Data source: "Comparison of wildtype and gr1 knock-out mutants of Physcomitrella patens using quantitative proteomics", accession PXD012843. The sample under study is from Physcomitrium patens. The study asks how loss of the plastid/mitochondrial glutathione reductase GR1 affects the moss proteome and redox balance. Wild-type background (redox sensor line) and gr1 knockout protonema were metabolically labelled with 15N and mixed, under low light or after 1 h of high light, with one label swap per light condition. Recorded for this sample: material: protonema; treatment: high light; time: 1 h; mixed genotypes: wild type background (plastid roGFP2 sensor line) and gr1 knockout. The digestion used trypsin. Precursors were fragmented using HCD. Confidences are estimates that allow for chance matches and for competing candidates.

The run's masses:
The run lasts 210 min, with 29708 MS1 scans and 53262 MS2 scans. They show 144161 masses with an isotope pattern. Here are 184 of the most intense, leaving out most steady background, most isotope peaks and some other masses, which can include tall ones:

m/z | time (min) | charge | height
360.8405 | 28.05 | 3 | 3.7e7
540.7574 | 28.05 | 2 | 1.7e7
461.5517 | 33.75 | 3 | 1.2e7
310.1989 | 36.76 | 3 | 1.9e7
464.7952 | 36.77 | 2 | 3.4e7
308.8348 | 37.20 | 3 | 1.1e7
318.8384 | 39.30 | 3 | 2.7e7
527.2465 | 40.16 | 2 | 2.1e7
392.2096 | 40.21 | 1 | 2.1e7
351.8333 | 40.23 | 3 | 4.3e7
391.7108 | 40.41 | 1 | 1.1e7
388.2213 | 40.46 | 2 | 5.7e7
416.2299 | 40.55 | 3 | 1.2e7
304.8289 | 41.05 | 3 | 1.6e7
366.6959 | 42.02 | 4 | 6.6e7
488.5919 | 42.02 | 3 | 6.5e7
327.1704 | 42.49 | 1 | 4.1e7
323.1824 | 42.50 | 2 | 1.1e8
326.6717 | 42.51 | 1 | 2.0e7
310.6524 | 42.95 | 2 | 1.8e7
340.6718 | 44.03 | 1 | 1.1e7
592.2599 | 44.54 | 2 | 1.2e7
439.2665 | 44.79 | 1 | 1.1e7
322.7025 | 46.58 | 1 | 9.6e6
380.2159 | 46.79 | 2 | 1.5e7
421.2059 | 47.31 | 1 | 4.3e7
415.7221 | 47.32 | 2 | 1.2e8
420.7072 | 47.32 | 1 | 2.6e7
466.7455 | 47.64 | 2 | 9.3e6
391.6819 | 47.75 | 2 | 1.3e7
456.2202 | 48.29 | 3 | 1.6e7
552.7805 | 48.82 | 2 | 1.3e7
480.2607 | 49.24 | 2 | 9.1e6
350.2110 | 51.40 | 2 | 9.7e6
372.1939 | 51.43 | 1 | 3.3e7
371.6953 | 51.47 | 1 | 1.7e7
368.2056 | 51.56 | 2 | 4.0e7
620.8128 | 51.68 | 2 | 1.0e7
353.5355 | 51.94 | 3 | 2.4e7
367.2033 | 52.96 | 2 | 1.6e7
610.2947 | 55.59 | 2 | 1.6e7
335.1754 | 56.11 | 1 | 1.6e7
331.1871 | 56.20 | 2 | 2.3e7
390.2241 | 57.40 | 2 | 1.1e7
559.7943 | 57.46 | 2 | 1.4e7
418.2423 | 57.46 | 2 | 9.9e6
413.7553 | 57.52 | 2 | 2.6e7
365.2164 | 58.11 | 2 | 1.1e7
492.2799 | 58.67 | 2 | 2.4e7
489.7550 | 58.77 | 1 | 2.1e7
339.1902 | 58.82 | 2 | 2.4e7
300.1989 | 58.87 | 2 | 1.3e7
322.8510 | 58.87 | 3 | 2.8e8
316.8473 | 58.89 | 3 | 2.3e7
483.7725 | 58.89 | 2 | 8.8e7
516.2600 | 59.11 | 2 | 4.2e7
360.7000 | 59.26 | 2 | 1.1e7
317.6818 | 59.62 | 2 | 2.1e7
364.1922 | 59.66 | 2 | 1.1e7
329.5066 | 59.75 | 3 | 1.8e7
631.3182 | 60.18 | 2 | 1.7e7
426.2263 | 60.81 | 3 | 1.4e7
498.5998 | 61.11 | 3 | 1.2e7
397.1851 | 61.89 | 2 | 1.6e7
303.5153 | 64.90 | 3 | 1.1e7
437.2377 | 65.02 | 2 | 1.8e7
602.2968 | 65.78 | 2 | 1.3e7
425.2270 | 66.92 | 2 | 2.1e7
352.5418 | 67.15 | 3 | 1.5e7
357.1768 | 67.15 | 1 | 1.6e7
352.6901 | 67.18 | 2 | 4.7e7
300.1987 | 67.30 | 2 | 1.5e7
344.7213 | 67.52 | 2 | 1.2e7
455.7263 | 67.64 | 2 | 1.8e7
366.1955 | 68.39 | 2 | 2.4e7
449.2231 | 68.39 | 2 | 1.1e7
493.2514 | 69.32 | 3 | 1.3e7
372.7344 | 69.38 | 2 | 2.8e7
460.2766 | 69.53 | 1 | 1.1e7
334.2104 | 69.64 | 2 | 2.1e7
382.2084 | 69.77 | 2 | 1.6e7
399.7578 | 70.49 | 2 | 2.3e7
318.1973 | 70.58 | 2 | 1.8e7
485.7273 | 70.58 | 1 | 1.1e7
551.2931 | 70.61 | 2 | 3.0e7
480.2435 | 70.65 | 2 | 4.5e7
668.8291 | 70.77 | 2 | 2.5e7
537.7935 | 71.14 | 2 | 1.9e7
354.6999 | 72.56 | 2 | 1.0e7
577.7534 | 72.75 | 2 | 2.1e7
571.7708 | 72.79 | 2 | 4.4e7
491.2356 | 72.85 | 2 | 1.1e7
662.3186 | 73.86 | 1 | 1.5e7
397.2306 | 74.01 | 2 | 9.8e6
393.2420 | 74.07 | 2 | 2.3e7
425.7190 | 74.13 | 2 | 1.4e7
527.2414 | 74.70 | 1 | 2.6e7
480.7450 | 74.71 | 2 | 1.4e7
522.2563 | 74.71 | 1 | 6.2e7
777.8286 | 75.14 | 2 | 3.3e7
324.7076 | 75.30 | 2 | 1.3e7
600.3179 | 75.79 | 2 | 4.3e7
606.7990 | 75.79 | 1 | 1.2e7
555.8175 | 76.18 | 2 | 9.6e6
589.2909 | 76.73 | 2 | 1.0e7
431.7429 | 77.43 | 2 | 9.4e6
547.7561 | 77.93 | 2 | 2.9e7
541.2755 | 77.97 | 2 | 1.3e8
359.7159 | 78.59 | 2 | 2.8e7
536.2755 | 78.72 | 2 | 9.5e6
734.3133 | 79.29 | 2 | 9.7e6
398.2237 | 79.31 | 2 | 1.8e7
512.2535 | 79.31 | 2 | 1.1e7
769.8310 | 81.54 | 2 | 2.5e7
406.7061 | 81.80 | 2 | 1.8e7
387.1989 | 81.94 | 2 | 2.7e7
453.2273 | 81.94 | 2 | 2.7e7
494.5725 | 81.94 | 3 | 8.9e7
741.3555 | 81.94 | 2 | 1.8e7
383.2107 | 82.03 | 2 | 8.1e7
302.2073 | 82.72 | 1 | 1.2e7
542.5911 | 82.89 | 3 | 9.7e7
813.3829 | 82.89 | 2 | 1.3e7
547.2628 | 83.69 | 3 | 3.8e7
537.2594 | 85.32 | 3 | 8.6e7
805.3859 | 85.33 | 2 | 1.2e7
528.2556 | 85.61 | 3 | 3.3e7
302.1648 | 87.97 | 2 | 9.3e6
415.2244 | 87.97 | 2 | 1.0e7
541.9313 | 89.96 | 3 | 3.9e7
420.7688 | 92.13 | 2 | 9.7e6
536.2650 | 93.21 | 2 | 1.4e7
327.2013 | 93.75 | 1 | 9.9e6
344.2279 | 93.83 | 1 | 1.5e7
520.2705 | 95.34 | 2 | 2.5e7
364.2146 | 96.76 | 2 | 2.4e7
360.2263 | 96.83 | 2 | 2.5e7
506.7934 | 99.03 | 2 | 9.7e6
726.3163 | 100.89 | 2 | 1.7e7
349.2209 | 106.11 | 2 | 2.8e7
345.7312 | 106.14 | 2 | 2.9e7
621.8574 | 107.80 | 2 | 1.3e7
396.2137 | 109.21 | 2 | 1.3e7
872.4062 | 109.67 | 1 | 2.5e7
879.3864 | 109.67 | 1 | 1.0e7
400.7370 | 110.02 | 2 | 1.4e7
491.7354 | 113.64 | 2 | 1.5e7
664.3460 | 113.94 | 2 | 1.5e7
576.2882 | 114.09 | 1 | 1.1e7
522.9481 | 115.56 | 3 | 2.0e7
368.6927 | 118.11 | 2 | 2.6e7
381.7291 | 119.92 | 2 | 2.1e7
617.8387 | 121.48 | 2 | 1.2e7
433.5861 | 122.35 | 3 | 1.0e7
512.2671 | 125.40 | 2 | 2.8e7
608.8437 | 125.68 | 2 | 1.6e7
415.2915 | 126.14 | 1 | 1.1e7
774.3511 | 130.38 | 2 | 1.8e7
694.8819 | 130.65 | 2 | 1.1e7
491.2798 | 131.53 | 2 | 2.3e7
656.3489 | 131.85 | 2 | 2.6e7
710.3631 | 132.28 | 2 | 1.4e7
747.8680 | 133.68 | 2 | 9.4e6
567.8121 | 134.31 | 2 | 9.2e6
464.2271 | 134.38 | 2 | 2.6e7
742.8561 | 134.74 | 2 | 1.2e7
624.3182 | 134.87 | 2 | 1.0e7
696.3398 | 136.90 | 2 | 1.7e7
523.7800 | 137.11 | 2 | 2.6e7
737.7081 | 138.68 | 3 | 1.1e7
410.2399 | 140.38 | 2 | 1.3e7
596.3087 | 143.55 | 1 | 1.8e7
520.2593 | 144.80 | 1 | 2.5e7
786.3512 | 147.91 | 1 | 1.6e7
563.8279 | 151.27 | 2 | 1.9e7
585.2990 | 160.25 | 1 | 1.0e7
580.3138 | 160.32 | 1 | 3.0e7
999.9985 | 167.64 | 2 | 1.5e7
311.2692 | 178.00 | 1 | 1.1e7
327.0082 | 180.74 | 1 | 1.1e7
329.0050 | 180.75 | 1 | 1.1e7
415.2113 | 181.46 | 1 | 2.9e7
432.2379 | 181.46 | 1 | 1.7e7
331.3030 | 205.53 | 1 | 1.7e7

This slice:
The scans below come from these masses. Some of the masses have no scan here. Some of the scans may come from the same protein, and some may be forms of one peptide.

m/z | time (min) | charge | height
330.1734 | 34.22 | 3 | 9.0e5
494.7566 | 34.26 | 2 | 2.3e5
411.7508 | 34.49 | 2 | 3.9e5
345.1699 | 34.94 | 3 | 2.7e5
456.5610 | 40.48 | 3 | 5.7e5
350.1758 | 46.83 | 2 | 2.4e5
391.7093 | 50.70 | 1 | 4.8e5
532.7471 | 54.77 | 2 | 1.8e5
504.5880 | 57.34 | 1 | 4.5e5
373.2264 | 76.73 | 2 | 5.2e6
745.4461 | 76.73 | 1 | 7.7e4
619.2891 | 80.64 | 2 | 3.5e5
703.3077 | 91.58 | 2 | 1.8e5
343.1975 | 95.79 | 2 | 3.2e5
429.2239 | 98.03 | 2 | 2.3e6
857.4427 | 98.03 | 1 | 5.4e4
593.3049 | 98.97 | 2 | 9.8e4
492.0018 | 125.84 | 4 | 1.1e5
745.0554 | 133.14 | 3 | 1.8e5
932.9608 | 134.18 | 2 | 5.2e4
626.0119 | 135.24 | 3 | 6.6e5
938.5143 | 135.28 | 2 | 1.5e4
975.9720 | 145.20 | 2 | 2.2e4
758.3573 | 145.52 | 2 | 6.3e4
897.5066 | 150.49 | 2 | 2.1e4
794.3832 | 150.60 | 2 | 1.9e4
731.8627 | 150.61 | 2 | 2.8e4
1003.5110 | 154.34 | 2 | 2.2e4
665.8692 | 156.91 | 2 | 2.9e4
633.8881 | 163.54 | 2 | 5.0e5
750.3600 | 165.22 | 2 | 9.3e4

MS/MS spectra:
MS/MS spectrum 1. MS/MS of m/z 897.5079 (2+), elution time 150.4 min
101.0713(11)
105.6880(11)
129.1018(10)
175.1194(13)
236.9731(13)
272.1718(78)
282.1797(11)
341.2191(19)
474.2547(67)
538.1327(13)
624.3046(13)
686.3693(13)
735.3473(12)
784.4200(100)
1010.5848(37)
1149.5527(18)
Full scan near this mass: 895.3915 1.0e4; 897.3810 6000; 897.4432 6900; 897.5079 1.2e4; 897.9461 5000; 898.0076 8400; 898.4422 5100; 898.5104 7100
Suggested sequence: ISVEQNLILPNVPTEK
P(correct): 0.60
Protein: Ferredoxin--nitrite reductase, chloroplastic (Nii1;2, Q4LEX0), if the peptide is right
Marked peaks: 474.2547 y4, 784.4200 b7, 1010.5848 b9, 129.1018 y1-H2O, 282.1797 b3-H2O, 341.2191 internal-NLI, 101.0713 immonium Q

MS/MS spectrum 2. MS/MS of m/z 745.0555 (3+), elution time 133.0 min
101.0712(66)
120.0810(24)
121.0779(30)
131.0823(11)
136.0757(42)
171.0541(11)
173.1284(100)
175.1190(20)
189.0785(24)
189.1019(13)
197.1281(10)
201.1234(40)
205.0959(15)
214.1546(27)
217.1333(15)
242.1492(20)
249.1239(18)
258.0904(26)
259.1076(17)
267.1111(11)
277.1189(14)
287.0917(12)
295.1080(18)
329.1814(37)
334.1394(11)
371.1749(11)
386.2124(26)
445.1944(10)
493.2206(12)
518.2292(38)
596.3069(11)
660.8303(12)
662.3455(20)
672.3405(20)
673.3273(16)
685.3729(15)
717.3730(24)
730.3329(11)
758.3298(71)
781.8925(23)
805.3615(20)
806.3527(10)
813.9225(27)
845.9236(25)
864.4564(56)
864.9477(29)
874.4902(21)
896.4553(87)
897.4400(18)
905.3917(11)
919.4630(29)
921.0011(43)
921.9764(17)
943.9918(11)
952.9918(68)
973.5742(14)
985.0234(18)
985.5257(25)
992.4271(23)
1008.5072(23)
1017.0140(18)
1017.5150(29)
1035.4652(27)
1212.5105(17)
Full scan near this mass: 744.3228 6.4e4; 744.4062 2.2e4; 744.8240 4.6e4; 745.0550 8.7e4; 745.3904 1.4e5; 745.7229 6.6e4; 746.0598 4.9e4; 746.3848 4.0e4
Suggested sequence: SLQLTQELEATM(+15.99)ETTRPIR
P(correct): 0.99
Protein: Ferredoxin--nitrite reductase, chloroplastic (Nii1;2, Q4LEX0)
Marked peaks: 175.1190 y1, 596.3069 y10 2+, 660.8303 y11 2+, 717.3730 y12 2+, 781.8925 y13 2+, 845.9236 y14 2+, 896.4553 y15 2+, 952.9918 y16 2+, 1017.0140 y17 2+, 201.1234 b2, 329.1814 b3, 685.3729 y12-CH4SO 2+, 813.9225 y14-CH4SO 2+, 943.9918 y16-H2O 2+, 985.0234 y17-CH4SO 2+, 1008.5072 y17-NH3 2+, 173.1284 a2, 101.0712 immonium Q, 985.5257 y17-CH4SO 2+ isotope, 1017.5150 y17 2+ isotope

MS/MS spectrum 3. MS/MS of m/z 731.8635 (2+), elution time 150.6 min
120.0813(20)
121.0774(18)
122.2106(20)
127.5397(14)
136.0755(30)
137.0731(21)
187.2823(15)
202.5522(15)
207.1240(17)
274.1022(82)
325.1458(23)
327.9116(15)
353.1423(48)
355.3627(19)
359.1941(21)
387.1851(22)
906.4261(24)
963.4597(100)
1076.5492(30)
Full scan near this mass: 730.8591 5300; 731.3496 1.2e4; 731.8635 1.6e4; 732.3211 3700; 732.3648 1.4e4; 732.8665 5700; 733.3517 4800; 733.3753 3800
Suggested sequence: TGDLLGSWELSER
P(correct): 0.90
Protein: FAD-binding domain-containing protein (LOC112280063, A0A2K1KTL8)
Marked peaks: 906.4261 y7, 963.4597 y8, 274.1022 b3, 387.1851 b4, 359.1941 a4

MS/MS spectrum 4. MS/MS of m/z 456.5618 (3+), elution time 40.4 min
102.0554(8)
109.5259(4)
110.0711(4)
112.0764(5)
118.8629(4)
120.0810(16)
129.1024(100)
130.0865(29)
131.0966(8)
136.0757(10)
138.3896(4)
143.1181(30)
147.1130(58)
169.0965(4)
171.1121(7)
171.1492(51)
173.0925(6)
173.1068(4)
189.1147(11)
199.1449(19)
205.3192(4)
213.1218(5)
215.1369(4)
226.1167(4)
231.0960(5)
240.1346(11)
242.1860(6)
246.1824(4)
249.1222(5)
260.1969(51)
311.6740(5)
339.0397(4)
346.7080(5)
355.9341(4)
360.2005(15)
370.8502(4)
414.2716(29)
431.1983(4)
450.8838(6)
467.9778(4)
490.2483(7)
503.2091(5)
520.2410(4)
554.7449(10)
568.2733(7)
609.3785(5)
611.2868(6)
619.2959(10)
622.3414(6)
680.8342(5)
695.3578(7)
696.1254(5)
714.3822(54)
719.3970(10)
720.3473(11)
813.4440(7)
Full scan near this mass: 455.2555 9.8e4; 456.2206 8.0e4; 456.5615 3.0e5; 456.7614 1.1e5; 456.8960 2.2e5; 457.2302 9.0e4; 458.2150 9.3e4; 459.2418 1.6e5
Suggested sequence: KEFDKTEDDLK
P(correct): 0.99
Protein: AAA+ ATPase domain-containing protein (LOC112279957, A9S4A7)
Marked peaks: 147.1130 y1, 260.1969 y2, 490.2483 y4, 619.2959 y5, 720.3473 y6, 370.8502 y9 3+, 520.2410 b4, 554.7449 b9 2+, 611.2868 b10 2+, 129.1024 y1-H2O, 130.0865 y1-NH3, 242.1860 y2-H2O, 240.1346 b2-H2O, 503.2091 b4-NH3, 450.8838 precursor-NH3 3+, 102.0554 immonium E, 120.0810 immonium F

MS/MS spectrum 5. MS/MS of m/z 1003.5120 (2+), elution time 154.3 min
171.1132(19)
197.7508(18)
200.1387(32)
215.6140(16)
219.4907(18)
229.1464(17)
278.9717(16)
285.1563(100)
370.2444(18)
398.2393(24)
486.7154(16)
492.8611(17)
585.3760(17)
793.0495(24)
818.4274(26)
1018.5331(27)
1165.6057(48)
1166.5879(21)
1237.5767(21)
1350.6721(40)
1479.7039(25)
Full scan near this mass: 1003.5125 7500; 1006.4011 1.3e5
Suggested sequence: VANIEEGGAFSISGGEDILK
P(correct): 0.90
Protein: Glutaredoxin-dependent peroxiredoxin (LOC112274448, A0A2K1L278)
Marked peaks: 818.4274 y8, 1018.5331 y10, 1165.6057 y11, 1350.6721 y14, 1479.7039 y15, 171.1132 b2, 285.1563 b3, 398.2393 b4, 370.2444 a4

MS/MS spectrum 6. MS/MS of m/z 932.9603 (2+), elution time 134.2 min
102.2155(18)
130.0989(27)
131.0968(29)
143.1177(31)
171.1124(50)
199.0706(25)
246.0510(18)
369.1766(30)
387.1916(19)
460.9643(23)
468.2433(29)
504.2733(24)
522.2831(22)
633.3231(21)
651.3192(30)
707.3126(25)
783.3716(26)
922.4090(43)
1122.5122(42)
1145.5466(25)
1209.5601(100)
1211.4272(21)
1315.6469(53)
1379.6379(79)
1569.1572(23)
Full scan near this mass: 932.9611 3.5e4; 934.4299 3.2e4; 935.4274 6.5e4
Suggested sequence: GLESVGLSSLQSGM(+15.99)DNVR
P(correct): 0.90
Protein: Ferredoxin--nitrite reductase, chloroplastic (Nii1;2, Q4LEX0)
Marked peaks: 707.3126 y6, 922.4090 y8, 1122.5122 y10, 1209.5601 y11, 1379.6379 y13, 783.3716 y15 2+, 171.1124 b2, 387.1916 b4, 1145.5466 y11-CH4SO, 369.1766 b4-H2O, 468.2433 b5-H2O, 143.1177 a2

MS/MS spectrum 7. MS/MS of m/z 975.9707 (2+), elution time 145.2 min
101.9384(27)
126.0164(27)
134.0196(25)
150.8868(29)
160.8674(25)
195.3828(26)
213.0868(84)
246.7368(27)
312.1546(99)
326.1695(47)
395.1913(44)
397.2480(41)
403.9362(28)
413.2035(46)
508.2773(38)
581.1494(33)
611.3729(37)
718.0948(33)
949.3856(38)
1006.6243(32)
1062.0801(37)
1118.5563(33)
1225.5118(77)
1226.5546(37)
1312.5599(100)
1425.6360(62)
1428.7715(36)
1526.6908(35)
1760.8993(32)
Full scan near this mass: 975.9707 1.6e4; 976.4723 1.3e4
Suggested sequence: IPDVTLSYLDDDNQSQK
P(correct): 0.90
Protein: Glutaredoxin-dependent peroxiredoxin (LOC112274448, A0A2K1L278)
Marked peaks: 949.3856 y8, 1225.5118 y10, 1312.5599 y11, 1425.6360 y12, 1526.6908 y13, 326.1695 b3, 508.2773 b5-H2O, 312.1546 internal-PDV, 413.2035 internal-PDVT

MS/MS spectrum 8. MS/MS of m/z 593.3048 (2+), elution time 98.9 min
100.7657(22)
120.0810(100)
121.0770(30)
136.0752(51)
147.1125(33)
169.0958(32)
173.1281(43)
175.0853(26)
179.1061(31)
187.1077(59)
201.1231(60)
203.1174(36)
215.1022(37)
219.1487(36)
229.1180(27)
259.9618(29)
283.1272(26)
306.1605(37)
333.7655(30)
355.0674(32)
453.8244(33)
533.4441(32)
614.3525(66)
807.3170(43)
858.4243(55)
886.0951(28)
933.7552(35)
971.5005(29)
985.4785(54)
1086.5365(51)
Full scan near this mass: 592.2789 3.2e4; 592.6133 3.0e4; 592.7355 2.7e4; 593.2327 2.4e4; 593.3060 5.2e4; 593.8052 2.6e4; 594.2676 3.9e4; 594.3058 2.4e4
Suggested sequence: VDLDEPELQK
P(correct): 0.95
Protein: Thioredoxin domain-containing protein (LOC112295684, A0A2K1IWU0)
Marked peaks: 147.1125 y1, 614.3525 y5, 858.4243 y7, 971.5005 y8, 1086.5365 y9, 215.1022 b2, 187.1077 a2

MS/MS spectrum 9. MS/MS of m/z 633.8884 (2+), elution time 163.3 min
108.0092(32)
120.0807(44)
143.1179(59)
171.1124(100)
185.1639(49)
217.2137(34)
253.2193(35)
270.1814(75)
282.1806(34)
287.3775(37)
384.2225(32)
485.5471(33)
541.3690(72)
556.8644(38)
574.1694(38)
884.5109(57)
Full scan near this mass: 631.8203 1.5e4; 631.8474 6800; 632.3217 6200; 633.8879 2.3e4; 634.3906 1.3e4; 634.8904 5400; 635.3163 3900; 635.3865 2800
Suggested sequence: GIVLEDVPALLK
P(correct): 0.90
Protein: Ferredoxin--nitrite reductase, chloroplastic (Nii1;2, Q4LEX0)
Marked peaks: 541.3690 y5, 884.5109 y8, 171.1124 b2, 270.1814 b3, 143.1179 a2, 282.1806 internal-PAL

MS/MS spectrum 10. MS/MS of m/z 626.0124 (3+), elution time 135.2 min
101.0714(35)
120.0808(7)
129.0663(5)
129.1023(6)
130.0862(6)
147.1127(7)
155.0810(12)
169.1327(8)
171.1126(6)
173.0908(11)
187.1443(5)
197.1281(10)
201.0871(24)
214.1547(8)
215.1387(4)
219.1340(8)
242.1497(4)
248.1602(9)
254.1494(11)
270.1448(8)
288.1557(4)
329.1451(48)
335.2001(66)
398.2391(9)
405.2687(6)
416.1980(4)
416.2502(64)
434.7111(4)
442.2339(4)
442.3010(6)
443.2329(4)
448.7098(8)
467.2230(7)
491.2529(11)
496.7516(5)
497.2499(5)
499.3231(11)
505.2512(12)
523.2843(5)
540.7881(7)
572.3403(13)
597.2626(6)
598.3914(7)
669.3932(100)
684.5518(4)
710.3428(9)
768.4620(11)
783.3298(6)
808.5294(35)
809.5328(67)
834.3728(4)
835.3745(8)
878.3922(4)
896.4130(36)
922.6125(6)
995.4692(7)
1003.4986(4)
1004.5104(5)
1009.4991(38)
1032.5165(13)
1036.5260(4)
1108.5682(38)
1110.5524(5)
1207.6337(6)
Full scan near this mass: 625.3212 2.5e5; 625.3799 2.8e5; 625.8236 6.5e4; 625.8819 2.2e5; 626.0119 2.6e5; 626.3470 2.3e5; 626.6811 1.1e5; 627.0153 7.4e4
Suggested sequence: IGSDSHLGELVVPGVPATK
P(correct): 0.99
Protein: Ferredoxin--nitrite reductase, chloroplastic (Nii1;2, Q4LEX0)
Marked peaks: 147.1127 y1, 248.1602 y2, 416.2502 y4, 572.3403 y6, 669.3932 y7, 335.2001 y7 2+, 768.4620 y8, 171.1126 b2, 597.2626 b6, 710.3428 b7, 896.4130 b9, 448.7098 b9 2+, 1009.4991 b10, 505.2512 b10 2+, 1108.5682 b11, 1207.6337 b12, 129.1023 y1-H2O, 130.0862 y1-NH3, 398.2391 y4-H2O, 878.3922 b9-H2O, 155.0810 internal-PG, 169.1327 internal-VP-CO, 173.0908 internal-AT, 197.1281 internal-VP, 254.1494 internal-VPG, 270.1448 internal-PAT, 523.2843 internal-PGVPAT

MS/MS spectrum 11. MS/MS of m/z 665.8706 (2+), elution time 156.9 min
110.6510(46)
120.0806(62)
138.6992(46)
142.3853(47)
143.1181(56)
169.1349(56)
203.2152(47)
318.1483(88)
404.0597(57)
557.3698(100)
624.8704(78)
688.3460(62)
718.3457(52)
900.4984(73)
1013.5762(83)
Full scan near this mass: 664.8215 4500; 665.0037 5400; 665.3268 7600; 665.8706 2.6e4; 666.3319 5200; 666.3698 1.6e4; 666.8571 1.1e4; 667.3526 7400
Suggested sequence: GIM(+15.99)LEDVPSLLK
P(correct): 0.90
Protein: a variant or close relative of Ferredoxin--nitrite reductase, chloroplastic (Nii1;2, Q4LEX0)
Marked peaks: 557.3698 y5, 900.4984 y8, 1013.5762 y9, 318.1483 b3, 143.1181 a2

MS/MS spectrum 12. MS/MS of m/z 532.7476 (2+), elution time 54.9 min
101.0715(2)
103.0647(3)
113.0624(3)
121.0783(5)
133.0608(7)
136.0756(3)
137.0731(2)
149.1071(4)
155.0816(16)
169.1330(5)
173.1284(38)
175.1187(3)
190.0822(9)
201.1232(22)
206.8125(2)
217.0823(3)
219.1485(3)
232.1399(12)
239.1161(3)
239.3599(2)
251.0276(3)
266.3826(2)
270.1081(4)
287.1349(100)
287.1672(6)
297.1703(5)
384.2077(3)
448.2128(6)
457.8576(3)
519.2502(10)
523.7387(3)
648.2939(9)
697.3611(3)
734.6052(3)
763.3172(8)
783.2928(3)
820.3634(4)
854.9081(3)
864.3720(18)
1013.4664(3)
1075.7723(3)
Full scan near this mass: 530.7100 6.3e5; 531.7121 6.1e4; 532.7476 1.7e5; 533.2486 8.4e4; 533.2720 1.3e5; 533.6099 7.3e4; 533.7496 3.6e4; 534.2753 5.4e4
Suggested sequence: SLTDEATDGR
P(correct): 0.99
Protein: FAD-binding domain-containing protein (LOC112280063, A0A2K1KTL8)
Marked peaks: 175.1187 y1, 232.1399 y2, 448.2128 y4, 519.2502 y5, 648.2939 y6, 763.3172 y7, 864.3720 y8, 201.1232 b2, 173.1284 a2, 523.7387 precursor-H2O 2+

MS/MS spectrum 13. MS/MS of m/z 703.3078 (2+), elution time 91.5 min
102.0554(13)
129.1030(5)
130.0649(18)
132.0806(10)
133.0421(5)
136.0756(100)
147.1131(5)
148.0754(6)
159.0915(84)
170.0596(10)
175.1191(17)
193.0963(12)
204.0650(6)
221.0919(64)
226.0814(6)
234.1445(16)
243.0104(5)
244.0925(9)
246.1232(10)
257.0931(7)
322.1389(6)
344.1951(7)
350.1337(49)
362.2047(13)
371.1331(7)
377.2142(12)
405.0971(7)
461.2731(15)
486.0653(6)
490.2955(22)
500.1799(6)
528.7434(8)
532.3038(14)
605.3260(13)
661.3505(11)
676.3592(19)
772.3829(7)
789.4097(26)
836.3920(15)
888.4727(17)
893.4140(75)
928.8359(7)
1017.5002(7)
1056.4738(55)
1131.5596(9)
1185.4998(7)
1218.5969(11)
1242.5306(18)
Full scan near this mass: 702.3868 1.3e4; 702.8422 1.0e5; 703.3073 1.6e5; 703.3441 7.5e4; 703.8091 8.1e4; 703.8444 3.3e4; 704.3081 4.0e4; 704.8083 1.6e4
Suggested sequence: YGEYGC(+57.02)ADLTTR
P(correct): 0.99
Protein: Ferredoxin--nitrite reductase, chloroplastic (Nii1;2, Q4LEX0)
Marked peaks: 175.1191 y1, 377.2142 y3, 490.2955 y4, 605.3260 y5, 676.3592 y6, 836.3920 y7, 893.4140 y8, 1056.4738 y9, 528.7434 y9 2+, 1185.4998 y10, 1242.5306 y11, 221.0919 b2, 350.1337 b3, 193.0963 a2, 322.1389 a3, 102.0554 immonium E, 133.0421 immonium C(cam), 136.0756 immonium Y

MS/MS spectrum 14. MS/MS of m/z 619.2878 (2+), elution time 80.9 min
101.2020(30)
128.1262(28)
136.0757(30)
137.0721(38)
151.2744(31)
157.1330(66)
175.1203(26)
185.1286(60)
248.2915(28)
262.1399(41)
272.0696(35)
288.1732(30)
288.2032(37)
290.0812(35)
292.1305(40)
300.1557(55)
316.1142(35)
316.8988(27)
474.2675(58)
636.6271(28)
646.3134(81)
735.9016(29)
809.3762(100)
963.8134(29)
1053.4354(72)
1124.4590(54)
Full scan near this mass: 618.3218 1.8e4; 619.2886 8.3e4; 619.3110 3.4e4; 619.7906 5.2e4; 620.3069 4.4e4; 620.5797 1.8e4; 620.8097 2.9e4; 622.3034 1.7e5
Suggested sequence: IADEYGN(+0.98)GEIR
P(correct): 0.98
Protein: Ferredoxin--nitrite reductase, chloroplastic (Nii1;2, Q4LEX0)
Marked peaks: 175.1203 y1, 288.2032 y2, 474.2675 y4, 646.3134 y6, 809.3762 y7, 1053.4354 y9, 185.1286 b2, 300.1557 b3, 157.1330 a2, 316.1142 internal-ADE, 136.0757 immonium Y

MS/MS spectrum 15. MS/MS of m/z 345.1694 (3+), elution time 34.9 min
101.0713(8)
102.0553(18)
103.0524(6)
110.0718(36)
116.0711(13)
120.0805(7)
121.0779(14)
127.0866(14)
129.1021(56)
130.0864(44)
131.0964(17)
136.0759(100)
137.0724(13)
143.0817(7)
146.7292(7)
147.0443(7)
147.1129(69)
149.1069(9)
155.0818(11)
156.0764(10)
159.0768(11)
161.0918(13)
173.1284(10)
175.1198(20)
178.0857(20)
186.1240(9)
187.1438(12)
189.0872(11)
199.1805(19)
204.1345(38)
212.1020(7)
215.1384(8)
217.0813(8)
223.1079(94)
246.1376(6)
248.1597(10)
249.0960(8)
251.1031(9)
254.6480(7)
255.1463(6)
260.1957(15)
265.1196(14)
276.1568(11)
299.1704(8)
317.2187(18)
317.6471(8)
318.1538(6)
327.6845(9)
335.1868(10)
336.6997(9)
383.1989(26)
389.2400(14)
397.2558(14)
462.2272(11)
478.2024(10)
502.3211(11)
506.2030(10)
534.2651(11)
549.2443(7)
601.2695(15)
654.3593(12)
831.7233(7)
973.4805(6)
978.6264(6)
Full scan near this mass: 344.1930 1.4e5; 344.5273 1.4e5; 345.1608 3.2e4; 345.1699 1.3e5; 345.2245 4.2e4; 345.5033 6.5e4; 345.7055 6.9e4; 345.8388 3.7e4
Suggested sequence: SYEGAEHLK
P(correct): 0.85
Protein: Glutaredoxin-dependent peroxiredoxin (LOC112274448, A0A2K1L278)
Marked peaks: 147.1129 y1, 260.1957 y2, 397.2558 y3, 299.1704 y5 2+, 654.3593 y6, 327.6845 y6 2+, 251.1031 b2, 129.1021 y1-H2O, 130.0864 y1-NH3, 254.6480 y4-H2O 2+, 383.1989 y7-H2O 2+, 223.1079 a2, 102.0553 immonium E, 110.0718 immonium H, 136.0759 immonium Y

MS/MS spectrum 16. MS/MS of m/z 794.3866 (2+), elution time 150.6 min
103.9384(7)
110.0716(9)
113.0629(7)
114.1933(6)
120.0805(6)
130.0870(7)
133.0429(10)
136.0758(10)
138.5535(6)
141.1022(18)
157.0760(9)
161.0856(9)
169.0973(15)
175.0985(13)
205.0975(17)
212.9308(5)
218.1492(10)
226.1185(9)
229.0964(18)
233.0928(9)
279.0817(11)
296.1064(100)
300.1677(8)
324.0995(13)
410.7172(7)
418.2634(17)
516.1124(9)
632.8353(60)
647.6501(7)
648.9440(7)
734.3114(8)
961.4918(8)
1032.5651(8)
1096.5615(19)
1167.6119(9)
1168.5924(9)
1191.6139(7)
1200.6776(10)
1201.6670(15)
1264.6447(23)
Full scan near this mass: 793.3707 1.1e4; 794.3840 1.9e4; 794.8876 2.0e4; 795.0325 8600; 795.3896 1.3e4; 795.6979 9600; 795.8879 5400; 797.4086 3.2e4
Suggested sequence: C(+57.02)YPAGFM(+15.99)DVISIAK
P(correct): 0.90
Protein: 40S ribosomal protein S4 (LOC112285216, A0A2K1KCW3)
Marked peaks: 218.1492 y2, 418.2634 y4, 1096.5615 y10, 1167.6119 y11, 1264.6447 y12, 632.8353 y12 2+, 324.0995 b2, 130.0870 y1-NH3, 1032.5651 y10-CH4SO, 133.0429 a1, 296.1064 a2, 141.1022 internal-PA-CO, 169.0973 internal-PA, 205.0975 internal-GF, 226.1185 internal-PAG, 120.0805 immonium F, 136.0758 immonium Y

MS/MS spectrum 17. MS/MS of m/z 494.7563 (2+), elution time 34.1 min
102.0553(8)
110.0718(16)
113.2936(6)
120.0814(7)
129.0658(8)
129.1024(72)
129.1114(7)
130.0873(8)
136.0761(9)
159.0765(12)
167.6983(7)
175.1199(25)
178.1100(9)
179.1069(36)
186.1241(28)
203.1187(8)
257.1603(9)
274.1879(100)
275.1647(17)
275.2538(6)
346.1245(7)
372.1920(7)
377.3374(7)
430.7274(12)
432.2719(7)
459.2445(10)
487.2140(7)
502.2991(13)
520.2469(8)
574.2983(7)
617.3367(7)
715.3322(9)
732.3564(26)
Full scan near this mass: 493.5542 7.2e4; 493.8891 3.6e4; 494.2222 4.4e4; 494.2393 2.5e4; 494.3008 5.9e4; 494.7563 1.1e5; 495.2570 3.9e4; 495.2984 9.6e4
Suggested sequence: AGKDDIDVR
P(correct): 0.99
Protein: Ferredoxin--nitrite reductase, chloroplastic (Nii1;2, Q4LEX0)
Marked peaks: 175.1199 y1, 274.1879 y2, 502.2991 y4, 617.3367 y5, 732.3564 y6, 430.7274 y7 2+, 459.2445 y8 2+, 129.0658 b2, 257.1603 b3, 372.1920 b4, 487.2140 b5, 715.3322 b7, 186.1241 internal-GK

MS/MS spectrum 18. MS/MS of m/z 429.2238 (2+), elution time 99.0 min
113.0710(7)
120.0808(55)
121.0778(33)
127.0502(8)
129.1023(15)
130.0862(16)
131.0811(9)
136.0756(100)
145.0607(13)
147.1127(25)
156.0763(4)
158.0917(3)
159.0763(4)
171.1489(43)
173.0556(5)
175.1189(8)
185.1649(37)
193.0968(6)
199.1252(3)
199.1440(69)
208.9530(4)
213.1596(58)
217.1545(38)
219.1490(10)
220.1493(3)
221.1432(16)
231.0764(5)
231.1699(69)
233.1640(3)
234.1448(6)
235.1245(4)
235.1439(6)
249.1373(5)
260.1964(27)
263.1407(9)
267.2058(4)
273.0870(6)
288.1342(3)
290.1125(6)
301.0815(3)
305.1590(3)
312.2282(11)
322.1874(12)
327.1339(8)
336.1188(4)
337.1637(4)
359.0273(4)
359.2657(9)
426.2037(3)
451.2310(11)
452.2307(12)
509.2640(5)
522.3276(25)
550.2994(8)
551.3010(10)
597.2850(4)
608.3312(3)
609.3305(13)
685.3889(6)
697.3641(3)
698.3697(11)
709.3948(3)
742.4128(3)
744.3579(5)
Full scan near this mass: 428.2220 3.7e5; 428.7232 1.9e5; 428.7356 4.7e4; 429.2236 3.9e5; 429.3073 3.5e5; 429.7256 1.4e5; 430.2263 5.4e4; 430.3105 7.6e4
Suggested sequence: DGYYVLK
P(correct): 0.99
Protein: Ferredoxin--nitrite reductase, chloroplastic (Nii1;2, Q4LEX0)
Marked peaks: 147.1127 y1, 260.1964 y2, 359.2657 y3, 522.3276 y4, 685.3889 y5, 742.4128 y6, 173.0556 b2, 336.1188 b3, 129.1023 y1-H2O, 130.0862 y1-NH3, 145.0607 a2, 426.2037 internal-YYV, 136.0756 immonium Y

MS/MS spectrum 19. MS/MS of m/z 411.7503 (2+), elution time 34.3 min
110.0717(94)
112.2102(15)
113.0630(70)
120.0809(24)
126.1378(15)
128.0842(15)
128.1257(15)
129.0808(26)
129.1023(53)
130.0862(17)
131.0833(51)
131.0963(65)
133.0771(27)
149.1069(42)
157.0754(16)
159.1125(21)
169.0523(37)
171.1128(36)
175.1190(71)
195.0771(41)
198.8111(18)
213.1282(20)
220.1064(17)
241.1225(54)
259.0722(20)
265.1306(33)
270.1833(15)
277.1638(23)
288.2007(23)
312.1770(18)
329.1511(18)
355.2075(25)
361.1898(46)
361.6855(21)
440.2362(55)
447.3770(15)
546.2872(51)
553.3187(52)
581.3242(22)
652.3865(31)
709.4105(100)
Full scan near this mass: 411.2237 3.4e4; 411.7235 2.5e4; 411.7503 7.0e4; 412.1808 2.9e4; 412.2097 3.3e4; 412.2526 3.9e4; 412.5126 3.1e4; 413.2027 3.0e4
Suggested sequence: IGVIQHR
P(correct): 0.99
Protein: 40S ribosomal protein S4 (LOC112285216, A0A2K1KCW3)
Marked peaks: 175.1190 y1, 312.1770 y2, 440.2362 y3, 553.3187 y4, 277.1638 y4 2+, 652.3865 y5, 709.4105 y6, 355.2075 y6 2+, 171.1128 b2, 270.1833 b3, 110.0717 immonium H

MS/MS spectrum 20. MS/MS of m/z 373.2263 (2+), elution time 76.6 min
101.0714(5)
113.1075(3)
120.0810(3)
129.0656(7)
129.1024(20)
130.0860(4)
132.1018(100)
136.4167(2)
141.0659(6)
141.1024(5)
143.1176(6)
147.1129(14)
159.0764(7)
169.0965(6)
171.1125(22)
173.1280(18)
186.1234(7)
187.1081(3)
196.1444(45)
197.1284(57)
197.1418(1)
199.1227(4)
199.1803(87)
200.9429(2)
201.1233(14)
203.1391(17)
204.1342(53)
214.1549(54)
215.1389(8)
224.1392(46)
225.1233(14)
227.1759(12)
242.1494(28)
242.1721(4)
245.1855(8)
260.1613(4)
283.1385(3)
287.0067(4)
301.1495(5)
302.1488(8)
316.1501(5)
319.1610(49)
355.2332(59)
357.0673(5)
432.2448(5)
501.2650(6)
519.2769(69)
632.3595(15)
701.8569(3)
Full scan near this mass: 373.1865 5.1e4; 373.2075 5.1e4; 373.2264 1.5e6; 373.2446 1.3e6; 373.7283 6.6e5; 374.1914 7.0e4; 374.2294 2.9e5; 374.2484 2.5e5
Suggested sequence: LISIDGK
P(correct): 0.99
Protein: 40S ribosomal protein S4 (LOC112285216, A0A2K1KCW3)
Marked peaks: 147.1129 y1, 204.1342 y2, 319.1610 y3, 432.2448 y4, 519.2769 y5, 632.3595 y6, 227.1759 b2, 129.1024 y1-H2O, 130.0860 y1-NH3, 186.1234 y2-H2O, 187.1081 y2-NH3, 301.1495 y3-H2O, 501.2650 y5-H2O, 199.1803 a2, 316.1501 internal-SID

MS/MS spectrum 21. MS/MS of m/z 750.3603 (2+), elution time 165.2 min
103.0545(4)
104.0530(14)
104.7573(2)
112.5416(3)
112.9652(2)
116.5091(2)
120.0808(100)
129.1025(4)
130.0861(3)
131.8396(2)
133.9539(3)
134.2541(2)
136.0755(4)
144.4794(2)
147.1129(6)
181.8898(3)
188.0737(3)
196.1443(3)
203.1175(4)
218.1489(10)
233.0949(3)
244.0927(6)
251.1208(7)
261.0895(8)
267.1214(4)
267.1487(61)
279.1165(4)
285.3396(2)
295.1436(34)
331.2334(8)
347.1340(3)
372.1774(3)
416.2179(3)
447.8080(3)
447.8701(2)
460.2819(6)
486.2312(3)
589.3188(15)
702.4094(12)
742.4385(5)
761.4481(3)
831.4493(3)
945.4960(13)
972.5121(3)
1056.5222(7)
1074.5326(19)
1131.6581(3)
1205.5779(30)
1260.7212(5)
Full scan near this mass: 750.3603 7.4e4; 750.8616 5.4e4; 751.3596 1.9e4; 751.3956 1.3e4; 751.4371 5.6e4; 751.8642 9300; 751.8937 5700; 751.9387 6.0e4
Suggested sequence: FFMENEIEELAK
P(correct): 0.99
Protein: Ferredoxin--nitrite reductase, chloroplastic (Nii1;2, Q4LEX0)
Marked peaks: 147.1129 y1, 218.1489 y2, 331.2334 y3, 460.2819 y4, 589.3188 y5, 702.4094 y6, 831.4493 y7, 945.4960 y8, 1074.5326 y9, 1205.5779 y10, 295.1436 b2, 129.1025 y1-H2O, 130.0861 y1-NH3, 1056.5222 y9-H2O, 267.1487 a2, 233.0949 internal-ME-CO, 244.0927 internal-EN, 251.1208 internal-FM-CO, 261.0895 internal-ME, 279.1165 internal-FM, 372.1774 internal-EIE, 104.0530 immonium M, 120.0808 immonium F

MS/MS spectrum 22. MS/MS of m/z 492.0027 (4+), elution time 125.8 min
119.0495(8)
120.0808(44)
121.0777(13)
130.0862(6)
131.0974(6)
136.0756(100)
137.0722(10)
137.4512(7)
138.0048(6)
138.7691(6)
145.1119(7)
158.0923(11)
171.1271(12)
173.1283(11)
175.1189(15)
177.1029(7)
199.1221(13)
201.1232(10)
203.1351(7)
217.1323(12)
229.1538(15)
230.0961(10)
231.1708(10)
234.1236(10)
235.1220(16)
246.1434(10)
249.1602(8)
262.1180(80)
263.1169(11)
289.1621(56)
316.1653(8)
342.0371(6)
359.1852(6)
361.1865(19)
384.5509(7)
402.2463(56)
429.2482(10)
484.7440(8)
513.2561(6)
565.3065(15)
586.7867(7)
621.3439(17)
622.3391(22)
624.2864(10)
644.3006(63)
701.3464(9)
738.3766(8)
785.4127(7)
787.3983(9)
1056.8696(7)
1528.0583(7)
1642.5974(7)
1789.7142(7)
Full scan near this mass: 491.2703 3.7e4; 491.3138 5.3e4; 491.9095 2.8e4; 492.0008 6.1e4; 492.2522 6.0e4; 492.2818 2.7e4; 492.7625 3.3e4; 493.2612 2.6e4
Suggested sequence: DENRKPVEGFDIYLGGR
P(correct): 0.99
Protein: Ferredoxin--nitrite reductase, chloroplastic (Nii1;2, Q4LEX0)
Marked peaks: 175.1189 y1, 289.1621 y3, 402.2463 y4, 565.3065 y5, 484.7440 b8 2+, 513.2561 b9 2+, 586.7867 b10 2+, 644.3006 b11 2+, 158.0923 y1-NH3, 120.0808 immonium F, 136.0756 immonium Y

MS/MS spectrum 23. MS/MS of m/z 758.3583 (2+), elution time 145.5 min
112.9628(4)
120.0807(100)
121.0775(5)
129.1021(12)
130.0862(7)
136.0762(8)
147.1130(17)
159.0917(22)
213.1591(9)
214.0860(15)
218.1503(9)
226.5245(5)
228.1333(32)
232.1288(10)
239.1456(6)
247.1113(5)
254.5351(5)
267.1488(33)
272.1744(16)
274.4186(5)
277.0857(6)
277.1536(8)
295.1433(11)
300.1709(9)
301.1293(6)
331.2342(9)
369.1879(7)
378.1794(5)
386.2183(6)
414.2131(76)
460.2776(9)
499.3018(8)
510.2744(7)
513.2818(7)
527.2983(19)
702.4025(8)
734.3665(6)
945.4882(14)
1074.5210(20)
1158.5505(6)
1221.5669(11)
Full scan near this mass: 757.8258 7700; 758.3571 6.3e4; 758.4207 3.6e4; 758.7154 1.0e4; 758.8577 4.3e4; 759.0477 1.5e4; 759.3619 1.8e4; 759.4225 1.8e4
Relative to scan 21, this peptide measures about 16.00 Da heavier. Recurring here: that scan's b2, y1, y2, y3, y4, y6 and y8. Moved by the same mass: scan 21's y10 to 1221.5669.
Suggested sequence: FFM(+15.99)ENEIEELAK
P(correct): 0.99
Protein: Ferredoxin--nitrite reductase, chloroplastic (Nii1;2, Q4LEX0)
Marked peaks: 147.1130 y1, 218.1503 y2, 331.2342 y3, 460.2776 y4, 702.4025 y6, 945.4882 y8, 1221.5669 y10, 295.1433 b2, 129.1021 y1-H2O, 130.0862 y1-NH3, 378.1794 b3-CH4SO, 267.1488 a2, 277.0857 internal-M(+15.99)E, 120.0807 immonium F

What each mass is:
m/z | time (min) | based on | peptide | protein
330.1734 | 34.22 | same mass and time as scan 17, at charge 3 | AGKDDIDVR | Nii1;2
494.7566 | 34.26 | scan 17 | AGKDDIDVR | Nii1;2
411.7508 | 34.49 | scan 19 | IGVIQHR | 40S ribosomal protein S4 (A0A2K1KCW3)
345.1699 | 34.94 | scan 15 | SYEGAEHLK | Glutaredoxin-dependent peroxiredoxin (A0A2K1L278)
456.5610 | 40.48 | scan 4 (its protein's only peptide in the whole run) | KEFDKTEDDLK | AAA+ ATPase domain-containing protein (A9S4A7) (rests on one peptide)
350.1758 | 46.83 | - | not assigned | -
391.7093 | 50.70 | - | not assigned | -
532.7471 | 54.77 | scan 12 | SLTDEATDGR | FAD-binding domain-containing protein (A0A2K1KTL8)
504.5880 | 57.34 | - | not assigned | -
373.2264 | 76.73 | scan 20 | LISIDGK | 40S ribosomal protein S4 (A0A2K1KCW3)
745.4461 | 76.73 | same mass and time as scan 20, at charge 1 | LISIDGK | 40S ribosomal protein S4 (A0A2K1KCW3)
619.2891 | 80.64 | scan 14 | IADEYGN(+0.98)GEIR | Nii1;2
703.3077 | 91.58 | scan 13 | YGEYGC(+57.02)ADLTTR | Nii1;2
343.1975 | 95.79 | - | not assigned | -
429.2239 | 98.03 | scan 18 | DGYYVLK | Nii1;2
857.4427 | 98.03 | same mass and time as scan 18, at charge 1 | DGYYVLK | Nii1;2
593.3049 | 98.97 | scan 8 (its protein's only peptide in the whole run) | VDLDEPELQK | Thioredoxin domain-containing protein (A0A2K1IWU0) (rests on one peptide)
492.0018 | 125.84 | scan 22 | DENRKPVEGFDIYLGGR | Nii1;2
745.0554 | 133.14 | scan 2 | SLQLTQELEATM(+15.99)ETTRPIR | Nii1;2
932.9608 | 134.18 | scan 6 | GLESVGLSSLQSGM(+15.99)DNVR | Nii1;2
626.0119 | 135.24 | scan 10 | IGSDSHLGELVVPGVPATK | Nii1;2
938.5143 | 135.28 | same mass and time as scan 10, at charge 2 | IGSDSHLGELVVPGVPATK | Nii1;2
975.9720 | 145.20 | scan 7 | IPDVTLSYLDDDNQSQK | Glutaredoxin-dependent peroxiredoxin (A0A2K1L278)
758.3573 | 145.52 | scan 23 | FFM(+15.99)ENEIEELAK | Nii1;2
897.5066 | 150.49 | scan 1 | ISVEQNLILPNVPTEK (uncertain) | Nii1;2, if the peptide is right
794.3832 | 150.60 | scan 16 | C(+57.02)YPAGFM(+15.99)DVISIAK | 40S ribosomal protein S4 (A0A2K1KCW3)
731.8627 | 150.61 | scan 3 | TGDLLGSWELSER | FAD-binding domain-containing protein (A0A2K1KTL8)
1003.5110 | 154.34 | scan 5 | VANIEEGGAFSISGGEDILK | Glutaredoxin-dependent peroxiredoxin (A0A2K1L278)
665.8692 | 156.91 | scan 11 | GIM(+15.99)LEDVPSLLK | a variant or close relative of Nii1;2
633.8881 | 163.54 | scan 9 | GIVLEDVPALLK | Nii1;2
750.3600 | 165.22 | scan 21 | FFMENEIEELAK | Nii1;2

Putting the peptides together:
- Scans 2, 6, 9, 10, 11, 13, 14, 17, 18, 21, 22 and 23: 11 peptides of Ferredoxin--nitrite reductase, chloroplastic (Nii1;2, Q4LEX0) or of its close relatives. Scan 1 may belong here too.
- Scans 3 and 12: 2 peptides of FAD-binding domain-containing protein (LOC112280063, A0A2K1KTL8). These scans cover residues 115-127 and 262-271 of its 417 residues.
- Scans 5, 7 and 15: 3 peptides of Glutaredoxin-dependent peroxiredoxin (LOC112274448, A0A2K1L278). These scans cover residues 10-26, 91-99 and 141-160 of its 163 residues.
- Scans 16, 19 and 20: 3 peptides of 40S ribosomal protein S4 (LOC112285216, A0A2K1KCW3). These scans cover residues 103-109, 115-128 and 226-232 of its 297 residues.